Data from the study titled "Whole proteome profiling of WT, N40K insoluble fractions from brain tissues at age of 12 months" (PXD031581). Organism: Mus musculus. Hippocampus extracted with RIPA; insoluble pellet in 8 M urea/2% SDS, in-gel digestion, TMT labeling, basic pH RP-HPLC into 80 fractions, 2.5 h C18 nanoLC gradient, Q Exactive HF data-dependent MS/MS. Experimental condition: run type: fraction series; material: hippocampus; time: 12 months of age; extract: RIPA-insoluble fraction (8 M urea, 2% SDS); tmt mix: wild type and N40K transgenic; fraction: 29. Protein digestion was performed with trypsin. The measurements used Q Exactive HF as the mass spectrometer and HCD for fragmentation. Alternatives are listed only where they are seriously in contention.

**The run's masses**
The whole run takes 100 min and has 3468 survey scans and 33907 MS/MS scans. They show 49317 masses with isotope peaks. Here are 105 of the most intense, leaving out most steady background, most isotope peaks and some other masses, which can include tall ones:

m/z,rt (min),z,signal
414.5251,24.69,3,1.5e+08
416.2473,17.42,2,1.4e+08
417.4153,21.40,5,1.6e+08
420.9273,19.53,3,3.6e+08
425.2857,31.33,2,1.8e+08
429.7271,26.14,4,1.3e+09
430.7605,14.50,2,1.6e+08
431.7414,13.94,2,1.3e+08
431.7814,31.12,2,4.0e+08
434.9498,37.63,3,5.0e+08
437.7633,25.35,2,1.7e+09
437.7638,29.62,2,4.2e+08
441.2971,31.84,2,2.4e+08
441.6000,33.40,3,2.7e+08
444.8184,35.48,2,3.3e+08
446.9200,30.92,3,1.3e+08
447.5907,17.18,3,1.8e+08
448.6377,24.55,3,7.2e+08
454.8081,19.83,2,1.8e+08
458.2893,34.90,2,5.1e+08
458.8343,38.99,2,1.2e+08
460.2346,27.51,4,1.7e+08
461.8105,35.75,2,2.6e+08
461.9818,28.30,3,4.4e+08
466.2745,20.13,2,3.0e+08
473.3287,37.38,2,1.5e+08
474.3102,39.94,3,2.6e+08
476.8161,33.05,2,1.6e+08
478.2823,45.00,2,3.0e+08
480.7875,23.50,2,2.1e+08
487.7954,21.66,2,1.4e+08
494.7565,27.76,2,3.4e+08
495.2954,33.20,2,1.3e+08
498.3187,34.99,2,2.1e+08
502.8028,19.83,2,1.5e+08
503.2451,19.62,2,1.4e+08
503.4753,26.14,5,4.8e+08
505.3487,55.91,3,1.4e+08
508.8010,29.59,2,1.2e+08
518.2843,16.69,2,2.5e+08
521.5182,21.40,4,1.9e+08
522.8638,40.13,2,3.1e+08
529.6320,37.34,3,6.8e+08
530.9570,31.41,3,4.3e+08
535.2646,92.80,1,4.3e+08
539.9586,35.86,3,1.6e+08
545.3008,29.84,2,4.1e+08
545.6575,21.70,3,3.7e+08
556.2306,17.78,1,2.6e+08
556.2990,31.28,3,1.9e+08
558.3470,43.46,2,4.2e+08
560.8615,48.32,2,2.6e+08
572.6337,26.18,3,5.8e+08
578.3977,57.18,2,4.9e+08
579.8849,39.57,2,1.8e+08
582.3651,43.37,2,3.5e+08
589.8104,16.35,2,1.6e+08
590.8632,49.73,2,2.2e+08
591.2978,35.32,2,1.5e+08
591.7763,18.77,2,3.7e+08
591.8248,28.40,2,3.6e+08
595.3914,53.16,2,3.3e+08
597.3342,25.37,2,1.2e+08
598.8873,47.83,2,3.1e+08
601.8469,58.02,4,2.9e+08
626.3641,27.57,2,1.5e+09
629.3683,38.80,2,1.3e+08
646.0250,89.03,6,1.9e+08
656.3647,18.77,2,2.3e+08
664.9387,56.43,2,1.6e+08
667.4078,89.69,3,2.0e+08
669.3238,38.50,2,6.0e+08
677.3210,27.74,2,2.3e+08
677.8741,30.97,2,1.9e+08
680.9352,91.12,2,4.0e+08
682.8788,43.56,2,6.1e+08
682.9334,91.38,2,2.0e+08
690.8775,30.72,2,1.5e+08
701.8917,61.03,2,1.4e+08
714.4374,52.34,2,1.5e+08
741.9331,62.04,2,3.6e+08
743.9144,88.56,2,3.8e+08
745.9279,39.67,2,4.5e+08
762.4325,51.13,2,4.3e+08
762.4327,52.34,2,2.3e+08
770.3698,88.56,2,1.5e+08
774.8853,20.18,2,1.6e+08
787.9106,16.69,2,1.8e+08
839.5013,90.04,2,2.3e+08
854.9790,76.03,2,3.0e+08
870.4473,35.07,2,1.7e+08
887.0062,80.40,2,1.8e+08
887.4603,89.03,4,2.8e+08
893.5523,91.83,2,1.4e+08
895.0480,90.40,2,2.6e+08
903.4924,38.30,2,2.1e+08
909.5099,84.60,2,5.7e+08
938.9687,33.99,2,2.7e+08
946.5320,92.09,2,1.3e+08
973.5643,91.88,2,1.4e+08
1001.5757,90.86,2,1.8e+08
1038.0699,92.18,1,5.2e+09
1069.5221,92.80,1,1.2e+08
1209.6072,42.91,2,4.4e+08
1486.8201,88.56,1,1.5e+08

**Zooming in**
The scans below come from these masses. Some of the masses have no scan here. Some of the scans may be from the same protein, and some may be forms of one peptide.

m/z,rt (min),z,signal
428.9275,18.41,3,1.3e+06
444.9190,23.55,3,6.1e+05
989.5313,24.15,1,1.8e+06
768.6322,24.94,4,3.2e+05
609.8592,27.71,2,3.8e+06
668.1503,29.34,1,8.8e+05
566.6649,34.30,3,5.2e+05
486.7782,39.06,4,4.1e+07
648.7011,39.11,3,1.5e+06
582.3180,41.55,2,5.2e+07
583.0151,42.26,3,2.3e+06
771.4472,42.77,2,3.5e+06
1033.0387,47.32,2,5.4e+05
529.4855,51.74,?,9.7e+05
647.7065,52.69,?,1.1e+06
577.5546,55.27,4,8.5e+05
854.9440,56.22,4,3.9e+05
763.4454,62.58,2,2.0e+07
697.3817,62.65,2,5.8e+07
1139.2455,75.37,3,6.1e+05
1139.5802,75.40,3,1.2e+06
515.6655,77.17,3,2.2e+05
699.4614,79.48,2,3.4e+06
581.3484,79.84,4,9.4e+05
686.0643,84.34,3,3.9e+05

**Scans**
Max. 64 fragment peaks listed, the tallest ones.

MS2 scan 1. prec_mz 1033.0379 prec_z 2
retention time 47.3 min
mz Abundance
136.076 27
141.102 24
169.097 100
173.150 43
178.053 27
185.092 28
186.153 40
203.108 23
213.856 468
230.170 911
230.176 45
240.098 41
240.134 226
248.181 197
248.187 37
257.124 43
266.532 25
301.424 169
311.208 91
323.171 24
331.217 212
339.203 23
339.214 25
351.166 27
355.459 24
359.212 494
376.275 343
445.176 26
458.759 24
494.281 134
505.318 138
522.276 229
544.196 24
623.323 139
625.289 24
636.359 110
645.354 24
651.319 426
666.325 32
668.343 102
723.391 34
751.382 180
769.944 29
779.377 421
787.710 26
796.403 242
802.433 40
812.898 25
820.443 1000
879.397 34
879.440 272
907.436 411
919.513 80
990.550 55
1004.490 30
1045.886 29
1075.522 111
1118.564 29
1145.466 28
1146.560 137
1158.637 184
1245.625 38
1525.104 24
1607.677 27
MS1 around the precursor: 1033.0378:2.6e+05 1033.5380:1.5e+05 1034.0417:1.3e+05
Best hit: [TMT6plex]-EYEQQPAAVPSMEK[TMT6plex], 0.99
Annotation:
ion	m/z
y1	376.28
y2	505.32
y3	636.36
y4	723.39
y5	820.44
y6	919.51
y7	990.55
y9	1158.64
b1	359.21
b2	522.28
b3	651.32
b4	779.38
b5	907.44
b6	1004.49
b7	1075.52
b8	1146.56
b9	1245.63
y5-18	802.43
a1	331.22
a2	494.28
a3	623.32
a4	751.38
a5	879.44
a8	1118.56
int. PA-28	141.10
int. PA	169.10
int. PS	185.09
int. PAA	240.13
int. QQ	257.12
int. PAAV	339.20
int. PSME	445.18
immonium Y	136.08
cleaved tag	230.17

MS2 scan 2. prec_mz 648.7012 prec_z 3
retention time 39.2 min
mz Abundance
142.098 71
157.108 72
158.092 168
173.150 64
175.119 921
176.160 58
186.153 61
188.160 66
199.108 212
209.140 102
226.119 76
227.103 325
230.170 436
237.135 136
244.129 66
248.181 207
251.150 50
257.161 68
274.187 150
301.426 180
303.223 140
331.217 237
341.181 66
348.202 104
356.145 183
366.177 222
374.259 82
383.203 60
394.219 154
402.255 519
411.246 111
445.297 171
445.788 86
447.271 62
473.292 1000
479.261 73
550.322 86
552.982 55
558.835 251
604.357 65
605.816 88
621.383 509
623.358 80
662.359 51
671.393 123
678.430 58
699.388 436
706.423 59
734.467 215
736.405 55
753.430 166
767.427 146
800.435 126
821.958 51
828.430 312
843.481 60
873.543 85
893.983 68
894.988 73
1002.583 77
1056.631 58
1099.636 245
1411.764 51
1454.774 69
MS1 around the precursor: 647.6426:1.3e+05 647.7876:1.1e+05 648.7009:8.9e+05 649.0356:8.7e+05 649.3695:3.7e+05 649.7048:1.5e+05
Best hit: [TMT6plex]-TAAPEEPERLPLHVR, 0.99
Annotation:
ion	m/z
y1	175.12
y2	274.19
y3	411.25
y5	621.38
y6	734.47
y7^2+	445.79
y9^2+	558.84
y10^2+	623.36
y12^2+	736.41
b1	331.22
b2	402.26
b3	473.29
b5	699.39
b6	828.43
b9^2+	605.82
b10^2+	662.36
b12^2+	767.43
y1-18	157.11
y1-17	158.09
y2-17	257.16
y3-17	394.22
y5-17	604.36
y7-17	873.54
y8-17	1002.58
y9-17	1099.64
y9-17^2+	550.32
y12-17	1454.77
a1	303.22
a2	374.26
a3	445.30
a5	671.39
a6	800.44
int. PE-28	199.11
int. HV-28	209.14
int. PE	227.10
int. HV	237.14
int. LH	251.15
int. PLH	348.20
int. PEE	356.15
int. PER	383.20
int. PLHV	447.27
int. PERLPL	706.42
cleaved tag	230.17

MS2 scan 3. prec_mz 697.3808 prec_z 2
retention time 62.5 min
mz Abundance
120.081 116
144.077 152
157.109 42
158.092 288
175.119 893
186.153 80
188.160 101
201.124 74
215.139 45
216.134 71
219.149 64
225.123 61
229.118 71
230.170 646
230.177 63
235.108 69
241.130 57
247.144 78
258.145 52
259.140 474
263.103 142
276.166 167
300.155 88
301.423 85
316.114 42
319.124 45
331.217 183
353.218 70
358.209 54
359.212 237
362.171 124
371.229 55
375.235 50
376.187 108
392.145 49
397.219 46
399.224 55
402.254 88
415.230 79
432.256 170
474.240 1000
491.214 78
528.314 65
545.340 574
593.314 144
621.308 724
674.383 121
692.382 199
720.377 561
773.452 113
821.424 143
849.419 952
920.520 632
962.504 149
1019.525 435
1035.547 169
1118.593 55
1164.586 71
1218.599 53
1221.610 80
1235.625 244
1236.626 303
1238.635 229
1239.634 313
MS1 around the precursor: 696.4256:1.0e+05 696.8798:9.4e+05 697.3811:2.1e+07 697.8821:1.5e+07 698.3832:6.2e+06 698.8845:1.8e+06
Best hit: [TMT6plex]-EDFVELGVTR, 0.99
Annotation:
ion	m/z
y1	175.12
y2	276.17
y3	375.24
y4	432.26
y5	545.34
y6	674.38
y7	773.45
y8	920.52
y9	1035.55
b1	359.21
b2	474.24
b3	621.31
b4	720.38
b5	849.42
b6	962.50
b7	1019.53
b8	1118.59
y1-18	157.11
y1-17	158.09
y2-17	259.14
y3-17	358.21
y4-17	415.23
y5-17	528.31
a1	331.22
a3	593.31
a4	692.38
a5	821.42
int. VT	201.12
int. FV-28	219.15
int. VE	229.12
int. DF-28	235.11
int. FV	247.14
int. GVT	258.15
int. DF	263.10
int. ELG	300.16
int. DFV	362.17
int. LGVT	371.23
int. FVE	376.19
int. VELG	399.22
int. DFVE	491.21
immonium F	120.08
cleaved tag	230.17

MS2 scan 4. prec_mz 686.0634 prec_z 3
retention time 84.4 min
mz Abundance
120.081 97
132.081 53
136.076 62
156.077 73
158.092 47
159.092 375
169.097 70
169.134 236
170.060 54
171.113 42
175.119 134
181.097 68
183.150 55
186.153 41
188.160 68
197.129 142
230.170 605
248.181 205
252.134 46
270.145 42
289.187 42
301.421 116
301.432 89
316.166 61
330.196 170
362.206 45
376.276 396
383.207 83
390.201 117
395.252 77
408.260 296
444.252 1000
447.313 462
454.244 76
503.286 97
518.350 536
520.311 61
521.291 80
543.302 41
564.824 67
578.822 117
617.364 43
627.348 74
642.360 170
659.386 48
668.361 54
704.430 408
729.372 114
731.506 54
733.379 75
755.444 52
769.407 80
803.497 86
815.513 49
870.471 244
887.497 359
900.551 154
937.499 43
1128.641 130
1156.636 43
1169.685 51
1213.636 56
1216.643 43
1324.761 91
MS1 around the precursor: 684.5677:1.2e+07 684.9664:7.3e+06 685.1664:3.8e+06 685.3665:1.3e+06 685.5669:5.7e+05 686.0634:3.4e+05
Best hit: [TMT6plex]-C[Carbamidomethyl]LRLDPTAPVWAAK[TMT6plex], 0.99
Annotation:
ion	m/z
y1	376.28
y2	447.31
y3	518.35
y4	704.43
y5	803.50
y6	900.55
y9	1169.69
b1	390.20
b2	503.29
b3	659.39
b3^2+	330.20
b5	887.50
b5^2+	444.25
b7^2+	543.30
b8	1156.64
b8^2+	578.82
b9^2+	627.35
b3-17	642.36
b4-17	755.44
b5-17	870.47
a1	362.21
a8	1128.64
int. AP	169.10
int. PV-28	169.13
int. PV	197.13
int. PTA-18	252.13
int. PTA	270.15
int. PVW	383.21
int. APVW	454.24
immonium W	159.09
cleaved tag	230.17

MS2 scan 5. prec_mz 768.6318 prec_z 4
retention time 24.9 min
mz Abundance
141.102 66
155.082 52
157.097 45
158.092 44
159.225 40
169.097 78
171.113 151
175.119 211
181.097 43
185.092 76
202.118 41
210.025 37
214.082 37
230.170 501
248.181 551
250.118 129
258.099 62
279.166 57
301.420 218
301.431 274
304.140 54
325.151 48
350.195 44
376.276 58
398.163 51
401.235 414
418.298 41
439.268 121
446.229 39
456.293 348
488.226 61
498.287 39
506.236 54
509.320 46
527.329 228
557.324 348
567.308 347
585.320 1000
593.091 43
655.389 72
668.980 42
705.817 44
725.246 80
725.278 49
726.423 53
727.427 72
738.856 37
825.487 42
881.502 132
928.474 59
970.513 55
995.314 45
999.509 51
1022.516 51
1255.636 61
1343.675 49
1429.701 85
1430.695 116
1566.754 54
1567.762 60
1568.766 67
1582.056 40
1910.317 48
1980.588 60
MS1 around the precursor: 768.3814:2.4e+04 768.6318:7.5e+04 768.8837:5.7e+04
Best hit: [TMT6plex]-GGGPSPTSGAPSPSHHSSSGGSSGPAQAPALR at M+2, 0.90
Annotation:
ion	m/z
y1	175.12
y4	456.29
y5	527.33
y6	655.39
y7	726.42
y14	1255.64
y16	1429.70
y17	1566.75
b3	401.24
b4	498.29
b5	585.32
y1-17	158.09
y4-17	439.27
b5-18	567.31
a5	557.32
int. AP-28	141.10
int. GP	155.08
int. PS-28	157.10
int. AP	169.10
int. PS	185.09
int. PSPSH	506.24
cleaved tag	230.17
y7 M+1	727.43
y16 M+1	1430.70
y17 M+1	1567.76
y17 M+2	1568.77

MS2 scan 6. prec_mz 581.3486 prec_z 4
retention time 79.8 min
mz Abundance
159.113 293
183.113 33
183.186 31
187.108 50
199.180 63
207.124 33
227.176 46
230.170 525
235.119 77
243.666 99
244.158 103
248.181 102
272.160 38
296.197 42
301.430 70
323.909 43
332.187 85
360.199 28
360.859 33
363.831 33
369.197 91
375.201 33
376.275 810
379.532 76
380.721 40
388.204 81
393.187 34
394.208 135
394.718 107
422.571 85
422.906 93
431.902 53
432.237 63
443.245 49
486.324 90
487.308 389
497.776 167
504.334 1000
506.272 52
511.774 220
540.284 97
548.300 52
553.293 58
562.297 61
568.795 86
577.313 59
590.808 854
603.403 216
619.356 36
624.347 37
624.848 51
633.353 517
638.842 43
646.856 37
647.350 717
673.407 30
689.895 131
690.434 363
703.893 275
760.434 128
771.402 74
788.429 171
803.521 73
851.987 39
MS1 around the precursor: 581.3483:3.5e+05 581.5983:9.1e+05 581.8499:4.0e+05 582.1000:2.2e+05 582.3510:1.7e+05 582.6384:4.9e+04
Best hit: [TMT6plex]-C[Carbamidomethyl]RIEPHTGLLLLSVQK[TMT6plex], 0.99
Annotation:
ion	m/z
y1	376.28
y2	504.33
y3	603.40
y4	690.43
y5	803.52
b4	788.43
b4^2+	394.72
b5^2+	443.25
b6^2+	511.77
b7^2+	562.30
b7^3+	375.20
b8^2+	590.81
b8^3+	394.21
b9^2+	647.35
b9^3+	431.90
b10^2+	703.89
b11^2+	760.43
y2-18	486.32
y2-17	487.31
y2-17^2+	244.16
y4-17	673.41
b4-17	771.40
b7-18^2+	553.29
b9-17^2+	638.84
b13-17^2+	851.99
int. SV-28	159.11
int. SV	187.11
int. LL-28	199.18
int. PH-28	207.12
int. LL	227.18
int. PH	235.12
int. TGL	272.16
int. PHTG	393.19
int. PHTGL	506.27
int. PHTGLL	619.36
cleaved tag	230.17
b9^3+ M+1	432.24

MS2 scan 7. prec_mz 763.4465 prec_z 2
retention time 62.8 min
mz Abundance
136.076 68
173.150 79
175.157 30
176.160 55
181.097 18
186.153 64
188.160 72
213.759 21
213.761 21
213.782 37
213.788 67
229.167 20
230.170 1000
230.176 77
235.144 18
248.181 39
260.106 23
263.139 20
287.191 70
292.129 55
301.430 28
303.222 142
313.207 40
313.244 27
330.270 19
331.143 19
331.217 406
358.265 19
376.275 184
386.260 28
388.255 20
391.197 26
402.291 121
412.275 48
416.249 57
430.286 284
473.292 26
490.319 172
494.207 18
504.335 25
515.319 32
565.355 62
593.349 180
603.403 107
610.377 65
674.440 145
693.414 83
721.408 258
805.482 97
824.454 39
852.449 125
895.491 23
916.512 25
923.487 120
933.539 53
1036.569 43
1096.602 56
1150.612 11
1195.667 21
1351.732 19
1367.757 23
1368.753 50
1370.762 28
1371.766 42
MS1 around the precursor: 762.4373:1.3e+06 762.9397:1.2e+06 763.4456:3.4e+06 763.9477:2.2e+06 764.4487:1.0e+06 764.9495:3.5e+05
Best hit: [TMT6plex]-TVYQMALNK[TMT6plex], 0.99
Annotation:
ion	m/z
y1	376.28
y2	490.32
y3	603.40
y4	674.44
y5	805.48
y6	933.54
y7	1096.60
y8	1195.67
b1	331.22
b2	430.29
b3	593.35
b4	721.41
b5	852.45
b6	923.49
b7	1036.57
b8	1150.61
y1-18	358.27
y2-17	473.29
y6-17	916.51
b2-18	412.28
a1	303.22
a2	402.29
a3	565.36
a4	693.41
a5	824.45
a6	895.49
int. VY-28	235.14
int. QM	260.11
int. VY	263.14
int. YQ	292.13
int. QMA	331.14
int. VYQ	391.20
int. YQMA	494.21
immonium Y	136.08
cleaved tag	230.17

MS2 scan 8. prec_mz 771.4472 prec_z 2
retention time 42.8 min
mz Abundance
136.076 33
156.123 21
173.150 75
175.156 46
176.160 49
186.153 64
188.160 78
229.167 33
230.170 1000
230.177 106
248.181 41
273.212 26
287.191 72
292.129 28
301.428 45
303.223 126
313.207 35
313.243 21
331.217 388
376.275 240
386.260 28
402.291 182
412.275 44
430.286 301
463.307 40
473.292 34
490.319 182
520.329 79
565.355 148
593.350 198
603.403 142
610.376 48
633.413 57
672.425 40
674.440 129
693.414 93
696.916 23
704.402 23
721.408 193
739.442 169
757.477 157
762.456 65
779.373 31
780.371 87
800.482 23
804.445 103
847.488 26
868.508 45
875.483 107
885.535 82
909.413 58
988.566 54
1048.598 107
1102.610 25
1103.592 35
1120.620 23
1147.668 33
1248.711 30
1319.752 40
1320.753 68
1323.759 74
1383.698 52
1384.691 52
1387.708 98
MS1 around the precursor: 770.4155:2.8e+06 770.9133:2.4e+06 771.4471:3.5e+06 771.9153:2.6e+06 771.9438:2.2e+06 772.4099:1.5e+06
Compared with scan 7, this peptide measures about 16.00 Da heavier. Shared peaks include that scan's b1, b2, b3, b4, y1, y2, y3 and y4.
Best hit: [TMT6plex]-TVYQM[Oxidation]ALNK[TMT6plex], 0.90
Annotation:
ion	m/z
y1	376.28
y2	490.32
y3	603.40
y4	674.44
b1	331.22
b2	430.29
b3	593.35
b4	721.41
y2-17	473.29
y5-64	757.48
y5-17	804.45
y6-64	885.54
y7-64	1048.60
y8-64	1147.67
b2-18	412.28
b6-64	875.48
b7-64	988.57
b8-64	1102.61
a1	303.22
a2	402.29
a3	565.36
a4	693.41
prec-64^2+	739.44
immonium Y	136.08
cleaved tag	230.17

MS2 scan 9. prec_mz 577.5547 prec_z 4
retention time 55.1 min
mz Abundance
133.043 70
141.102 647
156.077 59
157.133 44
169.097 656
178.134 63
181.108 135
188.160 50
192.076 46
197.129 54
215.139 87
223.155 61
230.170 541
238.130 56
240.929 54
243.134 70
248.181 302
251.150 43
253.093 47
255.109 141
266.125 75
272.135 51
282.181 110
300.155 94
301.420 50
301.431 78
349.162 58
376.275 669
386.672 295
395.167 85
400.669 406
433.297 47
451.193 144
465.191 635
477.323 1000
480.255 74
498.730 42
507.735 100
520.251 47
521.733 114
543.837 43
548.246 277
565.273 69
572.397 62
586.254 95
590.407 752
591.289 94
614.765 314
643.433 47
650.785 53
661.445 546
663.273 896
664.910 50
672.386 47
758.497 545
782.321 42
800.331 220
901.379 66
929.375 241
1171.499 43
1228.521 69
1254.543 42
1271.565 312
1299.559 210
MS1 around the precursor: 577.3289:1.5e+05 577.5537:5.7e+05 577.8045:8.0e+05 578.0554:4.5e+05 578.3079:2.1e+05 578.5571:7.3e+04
Best hit: DRFEDHEIEGAHLPALTK[TMT6plex], 0.99
Annotation:
ion	m/z
y1	376.28
y2	477.32
y3	590.41
y4	661.45
y5	758.50
b2	272.14
b4	548.25
b5	663.27
b6	800.33
b6^2+	400.67
b7	929.38
b7^2+	465.19
b8^2+	521.73
b9	1171.50
b9^2+	586.25
b10	1228.52
b10^2+	614.77
b11	1299.56
y3-18	572.40
y4-18	643.43
b2-17	255.11
b6-18	782.32
a4	520.25
a7	901.38
a11	1271.57
int. PA-28	141.10
int. PA	169.10
int. LT-18	197.13
int. LT	215.14
int. HL-28	223.16
int. EI	243.13
int. HL	251.15
int. DH	253.09
int. GAH	266.13
int. LPA	282.18
int. IEG	300.16
int. EGAH	395.17
cleaved tag	230.17

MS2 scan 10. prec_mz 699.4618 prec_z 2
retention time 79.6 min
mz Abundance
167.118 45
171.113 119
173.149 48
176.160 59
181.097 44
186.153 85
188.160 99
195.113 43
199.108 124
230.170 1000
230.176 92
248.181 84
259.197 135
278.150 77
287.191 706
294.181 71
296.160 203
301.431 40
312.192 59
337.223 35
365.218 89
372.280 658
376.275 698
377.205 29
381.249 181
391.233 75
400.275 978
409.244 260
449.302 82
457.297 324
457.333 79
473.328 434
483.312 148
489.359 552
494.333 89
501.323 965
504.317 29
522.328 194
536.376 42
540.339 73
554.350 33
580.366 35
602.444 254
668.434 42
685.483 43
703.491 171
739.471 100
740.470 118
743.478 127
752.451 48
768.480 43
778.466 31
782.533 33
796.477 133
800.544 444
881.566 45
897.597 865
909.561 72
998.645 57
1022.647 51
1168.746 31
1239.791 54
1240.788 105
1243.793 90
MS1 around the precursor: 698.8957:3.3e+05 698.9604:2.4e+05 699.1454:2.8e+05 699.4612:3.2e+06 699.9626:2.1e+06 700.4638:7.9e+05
Best hit: [TMT6plex]-GLTPPTILK[TMT6plex], 0.99
Annotation:
ion	m/z
y1	376.28
y2	489.36
y3	602.44
y4	703.49
y5	800.54
y6	897.60
y6^2+	449.30
y7	998.65
b1	287.19
b2	400.28
b3	501.32
b6	796.48
b7	909.56
b8	1022.65
y4-18	685.48
y5-18	782.53
b3-18	483.31
b4-18	580.37
b6-18	778.47
a1	259.20
a2	372.28
a3	473.33
a6	768.48
a7	881.57
int. PP-28	167.12
int. TP-28	171.11
int. TP-18	181.10
int. PP	195.11
int. TP	199.11
int. TPP-18	278.15
int. LTP-18	294.18
int. TPP	296.16
int. LTP	312.19
int. LTPP	409.24
int. PPTIL	522.33
cleaved tag	230.17

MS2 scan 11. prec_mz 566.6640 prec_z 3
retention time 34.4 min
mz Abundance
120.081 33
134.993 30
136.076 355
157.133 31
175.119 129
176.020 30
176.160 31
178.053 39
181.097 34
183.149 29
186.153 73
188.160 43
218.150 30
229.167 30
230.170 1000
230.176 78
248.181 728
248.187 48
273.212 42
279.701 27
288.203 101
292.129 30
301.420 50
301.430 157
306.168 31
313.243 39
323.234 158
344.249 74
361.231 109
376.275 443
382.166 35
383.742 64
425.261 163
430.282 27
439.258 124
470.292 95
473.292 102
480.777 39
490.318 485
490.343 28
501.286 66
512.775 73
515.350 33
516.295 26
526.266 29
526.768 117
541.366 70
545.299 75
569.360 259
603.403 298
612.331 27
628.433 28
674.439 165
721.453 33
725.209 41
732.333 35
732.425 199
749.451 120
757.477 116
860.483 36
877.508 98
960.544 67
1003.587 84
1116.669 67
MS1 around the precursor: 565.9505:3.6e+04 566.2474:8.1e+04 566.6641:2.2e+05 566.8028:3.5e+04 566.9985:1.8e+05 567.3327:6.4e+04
Relative to scan 8, this peptide measures about 156.09 Da heavier. The peaks in common include scan 8's y1, y2, y3 and y4. Moved by the same mass: scan 8's b3 to 749.45 (b4 here), b4 to 877.51 (b5 here).
Best hit: [TMT6plex]-RTVYQM[Oxidation]ALNK[TMT6plex], 0.99
Annotation:
ion	m/z
y1	376.28
y2	490.32
y3	603.40
y4	674.44
b4	749.45
b5	877.51
b5^2+	439.26
b6^2+	512.78
y2-17	473.29
y5-64	757.48
b2-17	470.29
b3-17	569.36
b4-17	732.43
b5-17	860.48
b6-64	960.54
a4	721.45
immonium Y	136.08
cleaved tag	230.17

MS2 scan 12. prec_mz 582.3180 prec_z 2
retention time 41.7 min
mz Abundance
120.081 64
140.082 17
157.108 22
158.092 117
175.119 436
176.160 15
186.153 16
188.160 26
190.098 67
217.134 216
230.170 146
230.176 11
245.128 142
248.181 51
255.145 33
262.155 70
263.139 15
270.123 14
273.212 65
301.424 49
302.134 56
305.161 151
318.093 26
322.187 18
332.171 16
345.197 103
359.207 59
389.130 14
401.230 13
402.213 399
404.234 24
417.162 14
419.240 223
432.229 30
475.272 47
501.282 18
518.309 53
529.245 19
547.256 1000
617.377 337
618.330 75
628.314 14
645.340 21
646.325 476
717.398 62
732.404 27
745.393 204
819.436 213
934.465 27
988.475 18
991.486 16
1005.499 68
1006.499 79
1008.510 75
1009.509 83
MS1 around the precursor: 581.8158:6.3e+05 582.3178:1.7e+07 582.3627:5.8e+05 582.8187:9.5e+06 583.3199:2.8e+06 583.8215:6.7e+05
Best hit: [TMT6plex]-DSDVVPFR, 0.99
Annotation:
ion	m/z
y1	175.12
y2	322.19
y3	419.24
y4	518.31
y5	617.38
y6	732.40
y7	819.44
b1	345.20
b2	432.23
b3	547.26
b4	646.33
b5	745.39
y1-18	157.11
y1-17	158.09
y2-17	305.16
y3-18	401.23
y3-17	402.21
y4-17	501.28
b3-18	529.25
b4-18	628.31
a2	404.23
a4	618.33
a5	717.40
int. PF-28	217.13
int. PF	245.13
int. SDV	302.13
immonium F	120.08
cleaved tag	230.17

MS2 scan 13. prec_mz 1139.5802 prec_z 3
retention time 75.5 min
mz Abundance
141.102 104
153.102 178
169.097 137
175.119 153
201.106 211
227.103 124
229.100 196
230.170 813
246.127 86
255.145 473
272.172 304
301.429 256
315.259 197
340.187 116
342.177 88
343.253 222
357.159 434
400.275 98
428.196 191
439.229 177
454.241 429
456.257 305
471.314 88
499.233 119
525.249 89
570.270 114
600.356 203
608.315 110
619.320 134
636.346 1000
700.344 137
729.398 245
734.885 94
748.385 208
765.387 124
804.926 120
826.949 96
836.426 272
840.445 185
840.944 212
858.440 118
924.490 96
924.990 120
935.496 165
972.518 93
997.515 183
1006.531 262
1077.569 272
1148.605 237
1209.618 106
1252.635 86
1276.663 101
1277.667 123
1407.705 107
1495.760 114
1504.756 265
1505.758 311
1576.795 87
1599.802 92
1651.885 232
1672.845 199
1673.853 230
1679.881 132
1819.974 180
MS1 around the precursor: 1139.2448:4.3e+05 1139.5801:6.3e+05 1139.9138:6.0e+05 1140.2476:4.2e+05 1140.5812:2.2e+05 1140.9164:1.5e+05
Best hit: [TMT6plex]-LGAEEERPGTPELAPAPMQAAAVAEP[Oxidation]MPSPR at M+1, 0.55 or [TMT6plex]-LGAEEERPGTPELAPAPMQAAAVAEPM[Oxidation]PSPR at M+1, 0.25
Positional isomers that this scan does not fully resolve.
Annotation, taking the likeliest candidate:
ion	m/z
y1	175.12
y2	272.17
y4	456.26
y6	700.34
b1	343.25
b2	400.28
b3	471.31
b4	600.36
b5	729.40
b6	858.44
b12	1495.76
b12^2+	748.39
b13^2+	804.93
b14	1679.88
b14^2+	840.45
b16^2+	924.49
y2-17	255.15
y3-17	342.18
y4-17	439.23
y5-17	570.27
b7-17	997.52
b10-17	1252.64
a1	315.26
a14	1651.89
int. PEL	340.19
int. PMQ	357.16
int. APMQ	428.20
int. PMQAA	499.23
int. PAPMQ	525.25
cleaved tag	230.17
b14^2+ M+1	840.94
b16^2+ M+1	924.99

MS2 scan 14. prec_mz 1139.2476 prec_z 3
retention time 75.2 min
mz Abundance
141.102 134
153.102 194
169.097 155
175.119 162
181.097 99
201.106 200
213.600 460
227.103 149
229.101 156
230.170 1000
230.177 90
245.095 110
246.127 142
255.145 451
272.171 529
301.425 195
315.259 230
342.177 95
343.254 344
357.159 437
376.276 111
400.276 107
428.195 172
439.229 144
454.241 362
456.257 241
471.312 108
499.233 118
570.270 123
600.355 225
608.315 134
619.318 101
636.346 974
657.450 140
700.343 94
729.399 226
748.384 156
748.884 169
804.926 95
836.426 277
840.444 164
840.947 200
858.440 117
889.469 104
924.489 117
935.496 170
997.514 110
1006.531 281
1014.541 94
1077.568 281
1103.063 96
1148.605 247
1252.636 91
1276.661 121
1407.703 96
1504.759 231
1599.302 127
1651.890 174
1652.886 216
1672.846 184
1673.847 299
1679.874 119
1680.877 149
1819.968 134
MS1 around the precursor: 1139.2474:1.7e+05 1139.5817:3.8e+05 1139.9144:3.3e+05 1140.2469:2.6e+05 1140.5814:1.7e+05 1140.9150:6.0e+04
Best hit: [TMT6plex]-LGAEEERPGTPELAPAPMQAAAVAEPM[Oxidation]PSPR, 0.90 or [TMT6plex]-LGAEEERPGTPELAPAPM[Oxidation]QAAAVAEPMPSPR, 0.05
Positional isomers that this scan does not fully resolve.
Annotation, taking the likeliest candidate:
ion	m/z
y1	175.12
y2	272.17
y4	456.26
y6	700.34
b1	343.25
b2	400.28
b3	471.31
b4	600.36
b5	729.40
b6	858.44
b7	1014.54
b12^2+	748.38
b13^2+	804.93
b14	1679.87
b14^2+	840.44
b16^2+	924.49
y2-17	255.15
y3-17	342.18
y4-17	439.23
y6-64	636.35
y8-64	836.43
y9-64	935.50
y10-64	1006.53
y11-64	1077.57
y12-64	1148.61
y13-64	1276.66
y14-64	1407.70
y15-64	1504.76
y17-64	1672.85
b7-17	997.51
b10-17	1252.64
a1	315.26
a14	1651.89
int. PMQ	357.16
int. APMQ	428.20
int. PMQAA	499.23
int. PMQAAA	570.27
cleaved tag	230.17
b12^2+ M+1	748.88
b14^2+ M+1	840.95
a14 M+1	1652.89
y17-64 M+1	1673.85
b14 M+1	1680.88

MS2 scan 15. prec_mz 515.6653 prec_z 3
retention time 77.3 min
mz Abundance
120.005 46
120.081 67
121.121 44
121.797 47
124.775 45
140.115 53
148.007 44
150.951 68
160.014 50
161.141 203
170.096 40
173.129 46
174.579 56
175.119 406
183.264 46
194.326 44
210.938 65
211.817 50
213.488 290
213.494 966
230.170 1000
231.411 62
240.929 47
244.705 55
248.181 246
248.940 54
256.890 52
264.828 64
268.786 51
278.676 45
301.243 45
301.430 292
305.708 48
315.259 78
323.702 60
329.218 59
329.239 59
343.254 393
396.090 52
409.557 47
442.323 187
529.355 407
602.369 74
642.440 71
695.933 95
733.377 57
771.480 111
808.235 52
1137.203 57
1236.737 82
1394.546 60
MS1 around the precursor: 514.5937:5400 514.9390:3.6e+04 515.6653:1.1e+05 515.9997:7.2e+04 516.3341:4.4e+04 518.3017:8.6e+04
Best hit: [TMT6plex]-LVSLEELK[TMT6plex]R, 0.98
Annotation:
ion	m/z
y1	175.12
b1	343.25
b2	442.32
b3	529.36
b4	642.44
b5	771.48
a1	315.26
cleaved tag	230.17

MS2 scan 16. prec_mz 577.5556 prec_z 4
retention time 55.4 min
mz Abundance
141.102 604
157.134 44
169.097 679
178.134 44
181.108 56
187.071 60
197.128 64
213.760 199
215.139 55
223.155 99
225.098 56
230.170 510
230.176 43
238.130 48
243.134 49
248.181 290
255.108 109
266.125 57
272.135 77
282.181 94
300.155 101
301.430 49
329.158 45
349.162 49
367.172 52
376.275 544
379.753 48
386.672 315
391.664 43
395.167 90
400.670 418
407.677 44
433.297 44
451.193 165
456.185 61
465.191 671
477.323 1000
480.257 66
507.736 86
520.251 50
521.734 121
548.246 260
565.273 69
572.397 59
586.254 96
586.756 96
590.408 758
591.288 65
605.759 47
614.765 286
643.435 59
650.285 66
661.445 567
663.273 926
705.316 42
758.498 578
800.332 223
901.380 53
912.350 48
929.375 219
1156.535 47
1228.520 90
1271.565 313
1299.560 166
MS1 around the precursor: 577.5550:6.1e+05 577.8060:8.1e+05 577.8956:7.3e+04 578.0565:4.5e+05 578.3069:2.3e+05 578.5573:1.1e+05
The same precursor as scan 9 and at about the same time. Shared peaks include scan 9's b10, b10^2+, b11, y1, y2, y3, y4 and y5.
Best hit: DRFEDHEIEGAHLPALTK[TMT6plex], 0.99
Annotation:
ion	m/z
y1	376.28
y2	477.32
y3	590.41
y4	661.45
y5	758.50
y5^2+	379.75
b2	272.14
b4	548.25
b5	663.27
b6	800.33
b6^2+	400.67
b7	929.38
b7^2+	465.19
b8^2+	521.73
b9^2+	586.25
b10	1228.52
b10^2+	614.77
b11	1299.56
b11^2+	650.29
y3-18	572.40
y4-18	643.44
b2-17	255.11
b6-18^2+	391.66
b7-17	912.35
b7-18^2+	456.19
b10-18^2+	605.76
a4	520.25
a7	901.38
a11	1271.57
int. PA-28	141.10
int. PA	169.10
int. EG	187.07
int. LT-18	197.13
int. LT	215.14
int. EI	243.13
int. GAH	266.13
int. LPA	282.18
int. IEG	300.16
int. EGAH	395.17
cleaved tag	230.17
b9^2+ M+1	586.76

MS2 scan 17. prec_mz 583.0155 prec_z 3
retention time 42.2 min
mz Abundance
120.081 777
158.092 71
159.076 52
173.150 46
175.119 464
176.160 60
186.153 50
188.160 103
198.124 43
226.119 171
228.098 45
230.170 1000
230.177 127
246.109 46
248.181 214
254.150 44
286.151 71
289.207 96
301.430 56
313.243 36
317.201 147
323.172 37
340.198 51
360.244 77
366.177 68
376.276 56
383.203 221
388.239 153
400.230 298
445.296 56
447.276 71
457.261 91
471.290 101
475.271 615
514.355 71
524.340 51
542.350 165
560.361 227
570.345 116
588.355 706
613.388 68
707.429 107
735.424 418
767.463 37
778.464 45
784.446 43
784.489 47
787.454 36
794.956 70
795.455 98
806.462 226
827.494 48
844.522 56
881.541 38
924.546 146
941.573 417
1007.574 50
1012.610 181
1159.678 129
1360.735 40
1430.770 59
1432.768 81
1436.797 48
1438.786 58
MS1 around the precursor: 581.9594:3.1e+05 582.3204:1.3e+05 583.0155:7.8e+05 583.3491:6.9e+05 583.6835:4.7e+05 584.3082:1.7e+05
Best hit: [TMT6plex]-SASLFAPSK[TMT6plex]PQR, 0.99
Annotation:
ion	m/z
y1	175.12
y3	400.23
y5	844.52
y6	941.57
y6^2+	471.29
y7	1012.61
y8	1159.68
b1	317.20
b2	388.24
b3	475.27
b4	588.36
b5	735.42
b6	806.46
y1-17	158.09
y2-17	286.15
y3-17	383.20
y5-17	827.49
y6-17	924.55
b3-18	457.26
b4-18	570.35
a1	289.21
a2	360.24
a3	447.28
a4	560.36
a5	707.43
a6	778.46
int. AS	159.08
int. PQ-28	198.12
int. PQ	226.12
int. SK[TMT6plex]	445.30
int. PSK[TMT6plex]-18	524.34
int. PSK[TMT6plex]	542.35
int. APSK[TMT6plex]	613.39
int. PSK[TMT6plex]PQ	767.46
immonium F	120.08
cleaved tag	230.17

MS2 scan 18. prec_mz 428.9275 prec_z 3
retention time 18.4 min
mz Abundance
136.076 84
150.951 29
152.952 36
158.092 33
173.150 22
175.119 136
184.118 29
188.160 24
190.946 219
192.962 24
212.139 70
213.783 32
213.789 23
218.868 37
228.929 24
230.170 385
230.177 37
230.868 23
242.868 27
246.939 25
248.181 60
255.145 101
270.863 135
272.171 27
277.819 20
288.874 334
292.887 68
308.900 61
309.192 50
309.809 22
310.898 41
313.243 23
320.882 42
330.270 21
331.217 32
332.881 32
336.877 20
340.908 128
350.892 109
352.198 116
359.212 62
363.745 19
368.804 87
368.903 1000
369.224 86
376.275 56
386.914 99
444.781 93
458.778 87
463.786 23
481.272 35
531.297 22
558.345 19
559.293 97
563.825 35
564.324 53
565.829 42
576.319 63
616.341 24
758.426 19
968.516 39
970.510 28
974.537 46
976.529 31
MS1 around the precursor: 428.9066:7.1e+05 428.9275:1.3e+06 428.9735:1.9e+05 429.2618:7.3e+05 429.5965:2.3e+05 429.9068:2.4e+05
Best hit: [TMT6plex]-EAEK[TMT6plex]PPR, 0.98
Annotation:
ion	m/z
y1	175.12
y2	272.17
y3	369.22
y4^2+	363.75
y6^2+	463.79
b1	359.21
b3	559.29
b4^2+	458.78
y1-17	158.09
y2-17	255.15
y3-17	352.20
a1	331.22
a3	531.30
cleaved tag	230.17

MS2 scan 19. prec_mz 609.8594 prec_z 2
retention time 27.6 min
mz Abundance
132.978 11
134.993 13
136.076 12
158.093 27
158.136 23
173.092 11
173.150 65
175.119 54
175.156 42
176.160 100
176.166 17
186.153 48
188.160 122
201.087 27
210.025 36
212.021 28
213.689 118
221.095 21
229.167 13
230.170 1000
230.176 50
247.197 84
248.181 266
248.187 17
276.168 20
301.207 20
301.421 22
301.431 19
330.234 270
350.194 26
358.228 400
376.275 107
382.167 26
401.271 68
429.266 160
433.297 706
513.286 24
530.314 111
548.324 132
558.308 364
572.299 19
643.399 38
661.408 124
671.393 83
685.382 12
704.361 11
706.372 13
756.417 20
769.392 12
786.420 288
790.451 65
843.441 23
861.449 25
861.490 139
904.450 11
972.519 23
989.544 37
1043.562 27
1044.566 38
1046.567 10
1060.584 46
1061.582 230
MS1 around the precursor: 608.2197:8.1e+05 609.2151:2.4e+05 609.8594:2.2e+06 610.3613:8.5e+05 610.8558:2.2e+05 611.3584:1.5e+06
Best hit: [TMT6plex]-QAELDGK[TMT6plex], 0.99
Annotation:
ion	m/z
y1	376.28
y2	433.30
y3	548.32
y4	661.41
y5	790.45
y6	861.49
b1	358.23
b2	429.27
b3	558.31
b4	671.39
b5	786.42
b6	843.44
y4-18	643.40
b5-17	769.39
a1	330.23
a2	401.27
a3	530.31
int. AE-28	173.09
int. AE	201.09
cleaved tag	230.17

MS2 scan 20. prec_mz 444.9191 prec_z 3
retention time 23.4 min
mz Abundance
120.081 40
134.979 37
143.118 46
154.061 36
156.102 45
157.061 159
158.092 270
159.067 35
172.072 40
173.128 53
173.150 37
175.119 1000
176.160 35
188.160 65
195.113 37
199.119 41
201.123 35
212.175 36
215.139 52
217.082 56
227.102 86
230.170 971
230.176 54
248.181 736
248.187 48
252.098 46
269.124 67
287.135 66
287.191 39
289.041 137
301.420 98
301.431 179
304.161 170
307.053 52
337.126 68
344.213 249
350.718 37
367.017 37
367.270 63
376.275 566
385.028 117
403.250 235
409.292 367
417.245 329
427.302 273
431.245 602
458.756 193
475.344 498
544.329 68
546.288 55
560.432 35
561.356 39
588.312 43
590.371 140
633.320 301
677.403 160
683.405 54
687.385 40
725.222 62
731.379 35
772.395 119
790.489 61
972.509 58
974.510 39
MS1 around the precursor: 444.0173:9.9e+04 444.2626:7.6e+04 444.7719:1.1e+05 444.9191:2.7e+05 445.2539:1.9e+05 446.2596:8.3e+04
Best hit: [TMT6plex]-NSLRSEIER, 0.99
Annotation:
ion	m/z
y1	175.12
y2	304.16
y3	417.25
y4	546.29
y5	633.32
b1	344.21
b2	431.25
b3	544.33
b4^2+	350.72
b6^2+	458.76
y1-17	158.09
y2-17	287.14
y6-17	772.40
y8-17	972.51
b4-17	683.41
a2	403.25
cleaved tag	230.17

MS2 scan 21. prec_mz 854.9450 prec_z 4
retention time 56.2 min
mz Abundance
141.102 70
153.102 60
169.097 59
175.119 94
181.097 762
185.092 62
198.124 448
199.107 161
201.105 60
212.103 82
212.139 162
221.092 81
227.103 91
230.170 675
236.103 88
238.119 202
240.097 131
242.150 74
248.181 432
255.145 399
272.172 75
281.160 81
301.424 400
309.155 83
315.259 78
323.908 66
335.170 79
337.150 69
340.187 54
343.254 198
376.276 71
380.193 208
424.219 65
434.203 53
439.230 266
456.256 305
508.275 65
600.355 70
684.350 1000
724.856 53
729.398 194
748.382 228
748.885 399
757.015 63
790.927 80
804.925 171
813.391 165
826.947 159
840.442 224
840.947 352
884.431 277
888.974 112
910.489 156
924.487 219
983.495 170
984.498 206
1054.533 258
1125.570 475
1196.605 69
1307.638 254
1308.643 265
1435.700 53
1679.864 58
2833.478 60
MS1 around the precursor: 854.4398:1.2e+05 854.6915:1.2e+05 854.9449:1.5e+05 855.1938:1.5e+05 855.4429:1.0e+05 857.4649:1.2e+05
Best hit: [TMT6plex]-LGAEEERPGTPELAPAPM[Oxidation]QAAAVAEPMPSPR at M+1, 0.60 or [TMT6plex]-LGAEEERPGTPELAPAP[Oxidation]MQAAAVAEPMPSPR at M+1, 0.25
Positional isomers that this scan does not fully resolve.
Annotation, taking the likeliest candidate:
ion	m/z
y1	175.12
y2	272.17
y4	456.26
y6	684.35
y7	813.39
y8	884.43
y9	983.50
y10	1054.53
y11	1125.57
y12	1196.61
b1	343.25
b4	600.36
b5	729.40
b12^2+	748.38
b13^2+	804.93
b14^2+	840.44
b15^2+	888.97
b16^2+	924.49
y2-17	255.15
y4-17	439.23
y8-17^2+	434.20
y13-17	1307.64
a1	315.26
int. AP-28	141.10
int. AP	169.10
int. TP-18	181.10
int. PS	185.09
int. TP	199.11
int. PE	227.10
int. AAV	242.15
int. PEL	340.19
int. PELAP	508.28
cleaved tag	230.17
b12^2+ M+1	748.89
b14^2+ M+1	840.95
y9 M+1	984.50
y13-17 M+1	1308.64

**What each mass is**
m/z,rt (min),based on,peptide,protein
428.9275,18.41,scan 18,[TMT6plex]-EAEK[TMT6plex]PPR,Shank3
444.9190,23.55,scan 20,[TMT6plex]-NSLRSEIER,Dsp
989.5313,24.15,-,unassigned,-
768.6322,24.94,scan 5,[TMT6plex]-GGGPSPTSGAPSPSHHSSSGGSSGPAQAPALR at M+2,Shank1
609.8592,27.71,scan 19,[TMT6plex]-QAELDGK[TMT6plex],Dsp
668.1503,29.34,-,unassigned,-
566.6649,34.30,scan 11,[TMT6plex]-RTVYQM[Oxidation]ALNK[TMT6plex],Shank1
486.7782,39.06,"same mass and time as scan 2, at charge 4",[TMT6plex]-TAAPEEPERLPLHVR,Shank1
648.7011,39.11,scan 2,[TMT6plex]-TAAPEEPERLPLHVR,Shank1
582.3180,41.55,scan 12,[TMT6plex]-DSDVVPFR,Shank3
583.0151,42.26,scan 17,[TMT6plex]-SASLFAPSK[TMT6plex]PQR,Shank3
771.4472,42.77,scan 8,[TMT6plex]-TVYQM[Oxidation]ALNK[TMT6plex],Shank1
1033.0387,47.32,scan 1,[TMT6plex]-EYEQQPAAVPSMEK[TMT6plex],Shank1
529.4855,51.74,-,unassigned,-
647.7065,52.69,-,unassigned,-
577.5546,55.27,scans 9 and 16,DRFEDHEIEGAHLPALTK[TMT6plex],Shank3
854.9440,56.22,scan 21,[TMT6plex]-LGAEEERPGTPELAPAPM[Oxidation]QAAAVAEPMPSPR at M+1 (site uncertain),Shank3
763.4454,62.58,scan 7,[TMT6plex]-TVYQMALNK[TMT6plex],Shank1
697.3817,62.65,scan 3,[TMT6plex]-EDFVELGVTR,Shank3
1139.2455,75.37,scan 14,[TMT6plex]-LGAEEERPGTPELAPAPMQAAAVAEPM[Oxidation]PSPR (site uncertain),Shank3
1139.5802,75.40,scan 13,[TMT6plex]-LGAEEERPGTPELAPAPMQAAAVAEP[Oxidation]MPSPR at M+1 (uncertain),"Shank3, if the peptide is right"
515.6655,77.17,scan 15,[TMT6plex]-LVSLEELK[TMT6plex]R,Dsp
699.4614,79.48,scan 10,[TMT6plex]-GLTPPTILK[TMT6plex],Shank3
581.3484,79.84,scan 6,[TMT6plex]-C[Carbamidomethyl]RIEPHTGLLLLSVQK[TMT6plex],Dsp
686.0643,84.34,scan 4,[TMT6plex]-C[Carbamidomethyl]LRLDPTAPVWAAK[TMT6plex],Shank3

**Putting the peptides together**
- Scans 1, 2, 5, 7, 8 and 11: 5 peptides of SH3 and multiple ankyrin repeat domains protein 1 (Shank1, D3YZU1). These scans cover residues 805-818, 820-829, 1060-1091 and 1485-1499 of its 2167 residues.
- Scans 3, 4, 9, 10, 12, 14, 16, 17, 18 and 21: 8 peptides of SH3 and multiple ankyrin repeat domains protein 3 (Shank3, Q4ACU6). These scans cover residues 23-36, 340-347, 937-948, 1177-1183, 1225-1255, 1602-1610 and 1686-1713 of its 1730 residues. Scan 13 may belong here too.
- Scans 6, 15, 19 and 20: 4 peptides of Desmoplakin (Dsp, E9Q557). These scans cover residues 1088-1103, 1905-1913 and 2202-2217 of its 2883 residues.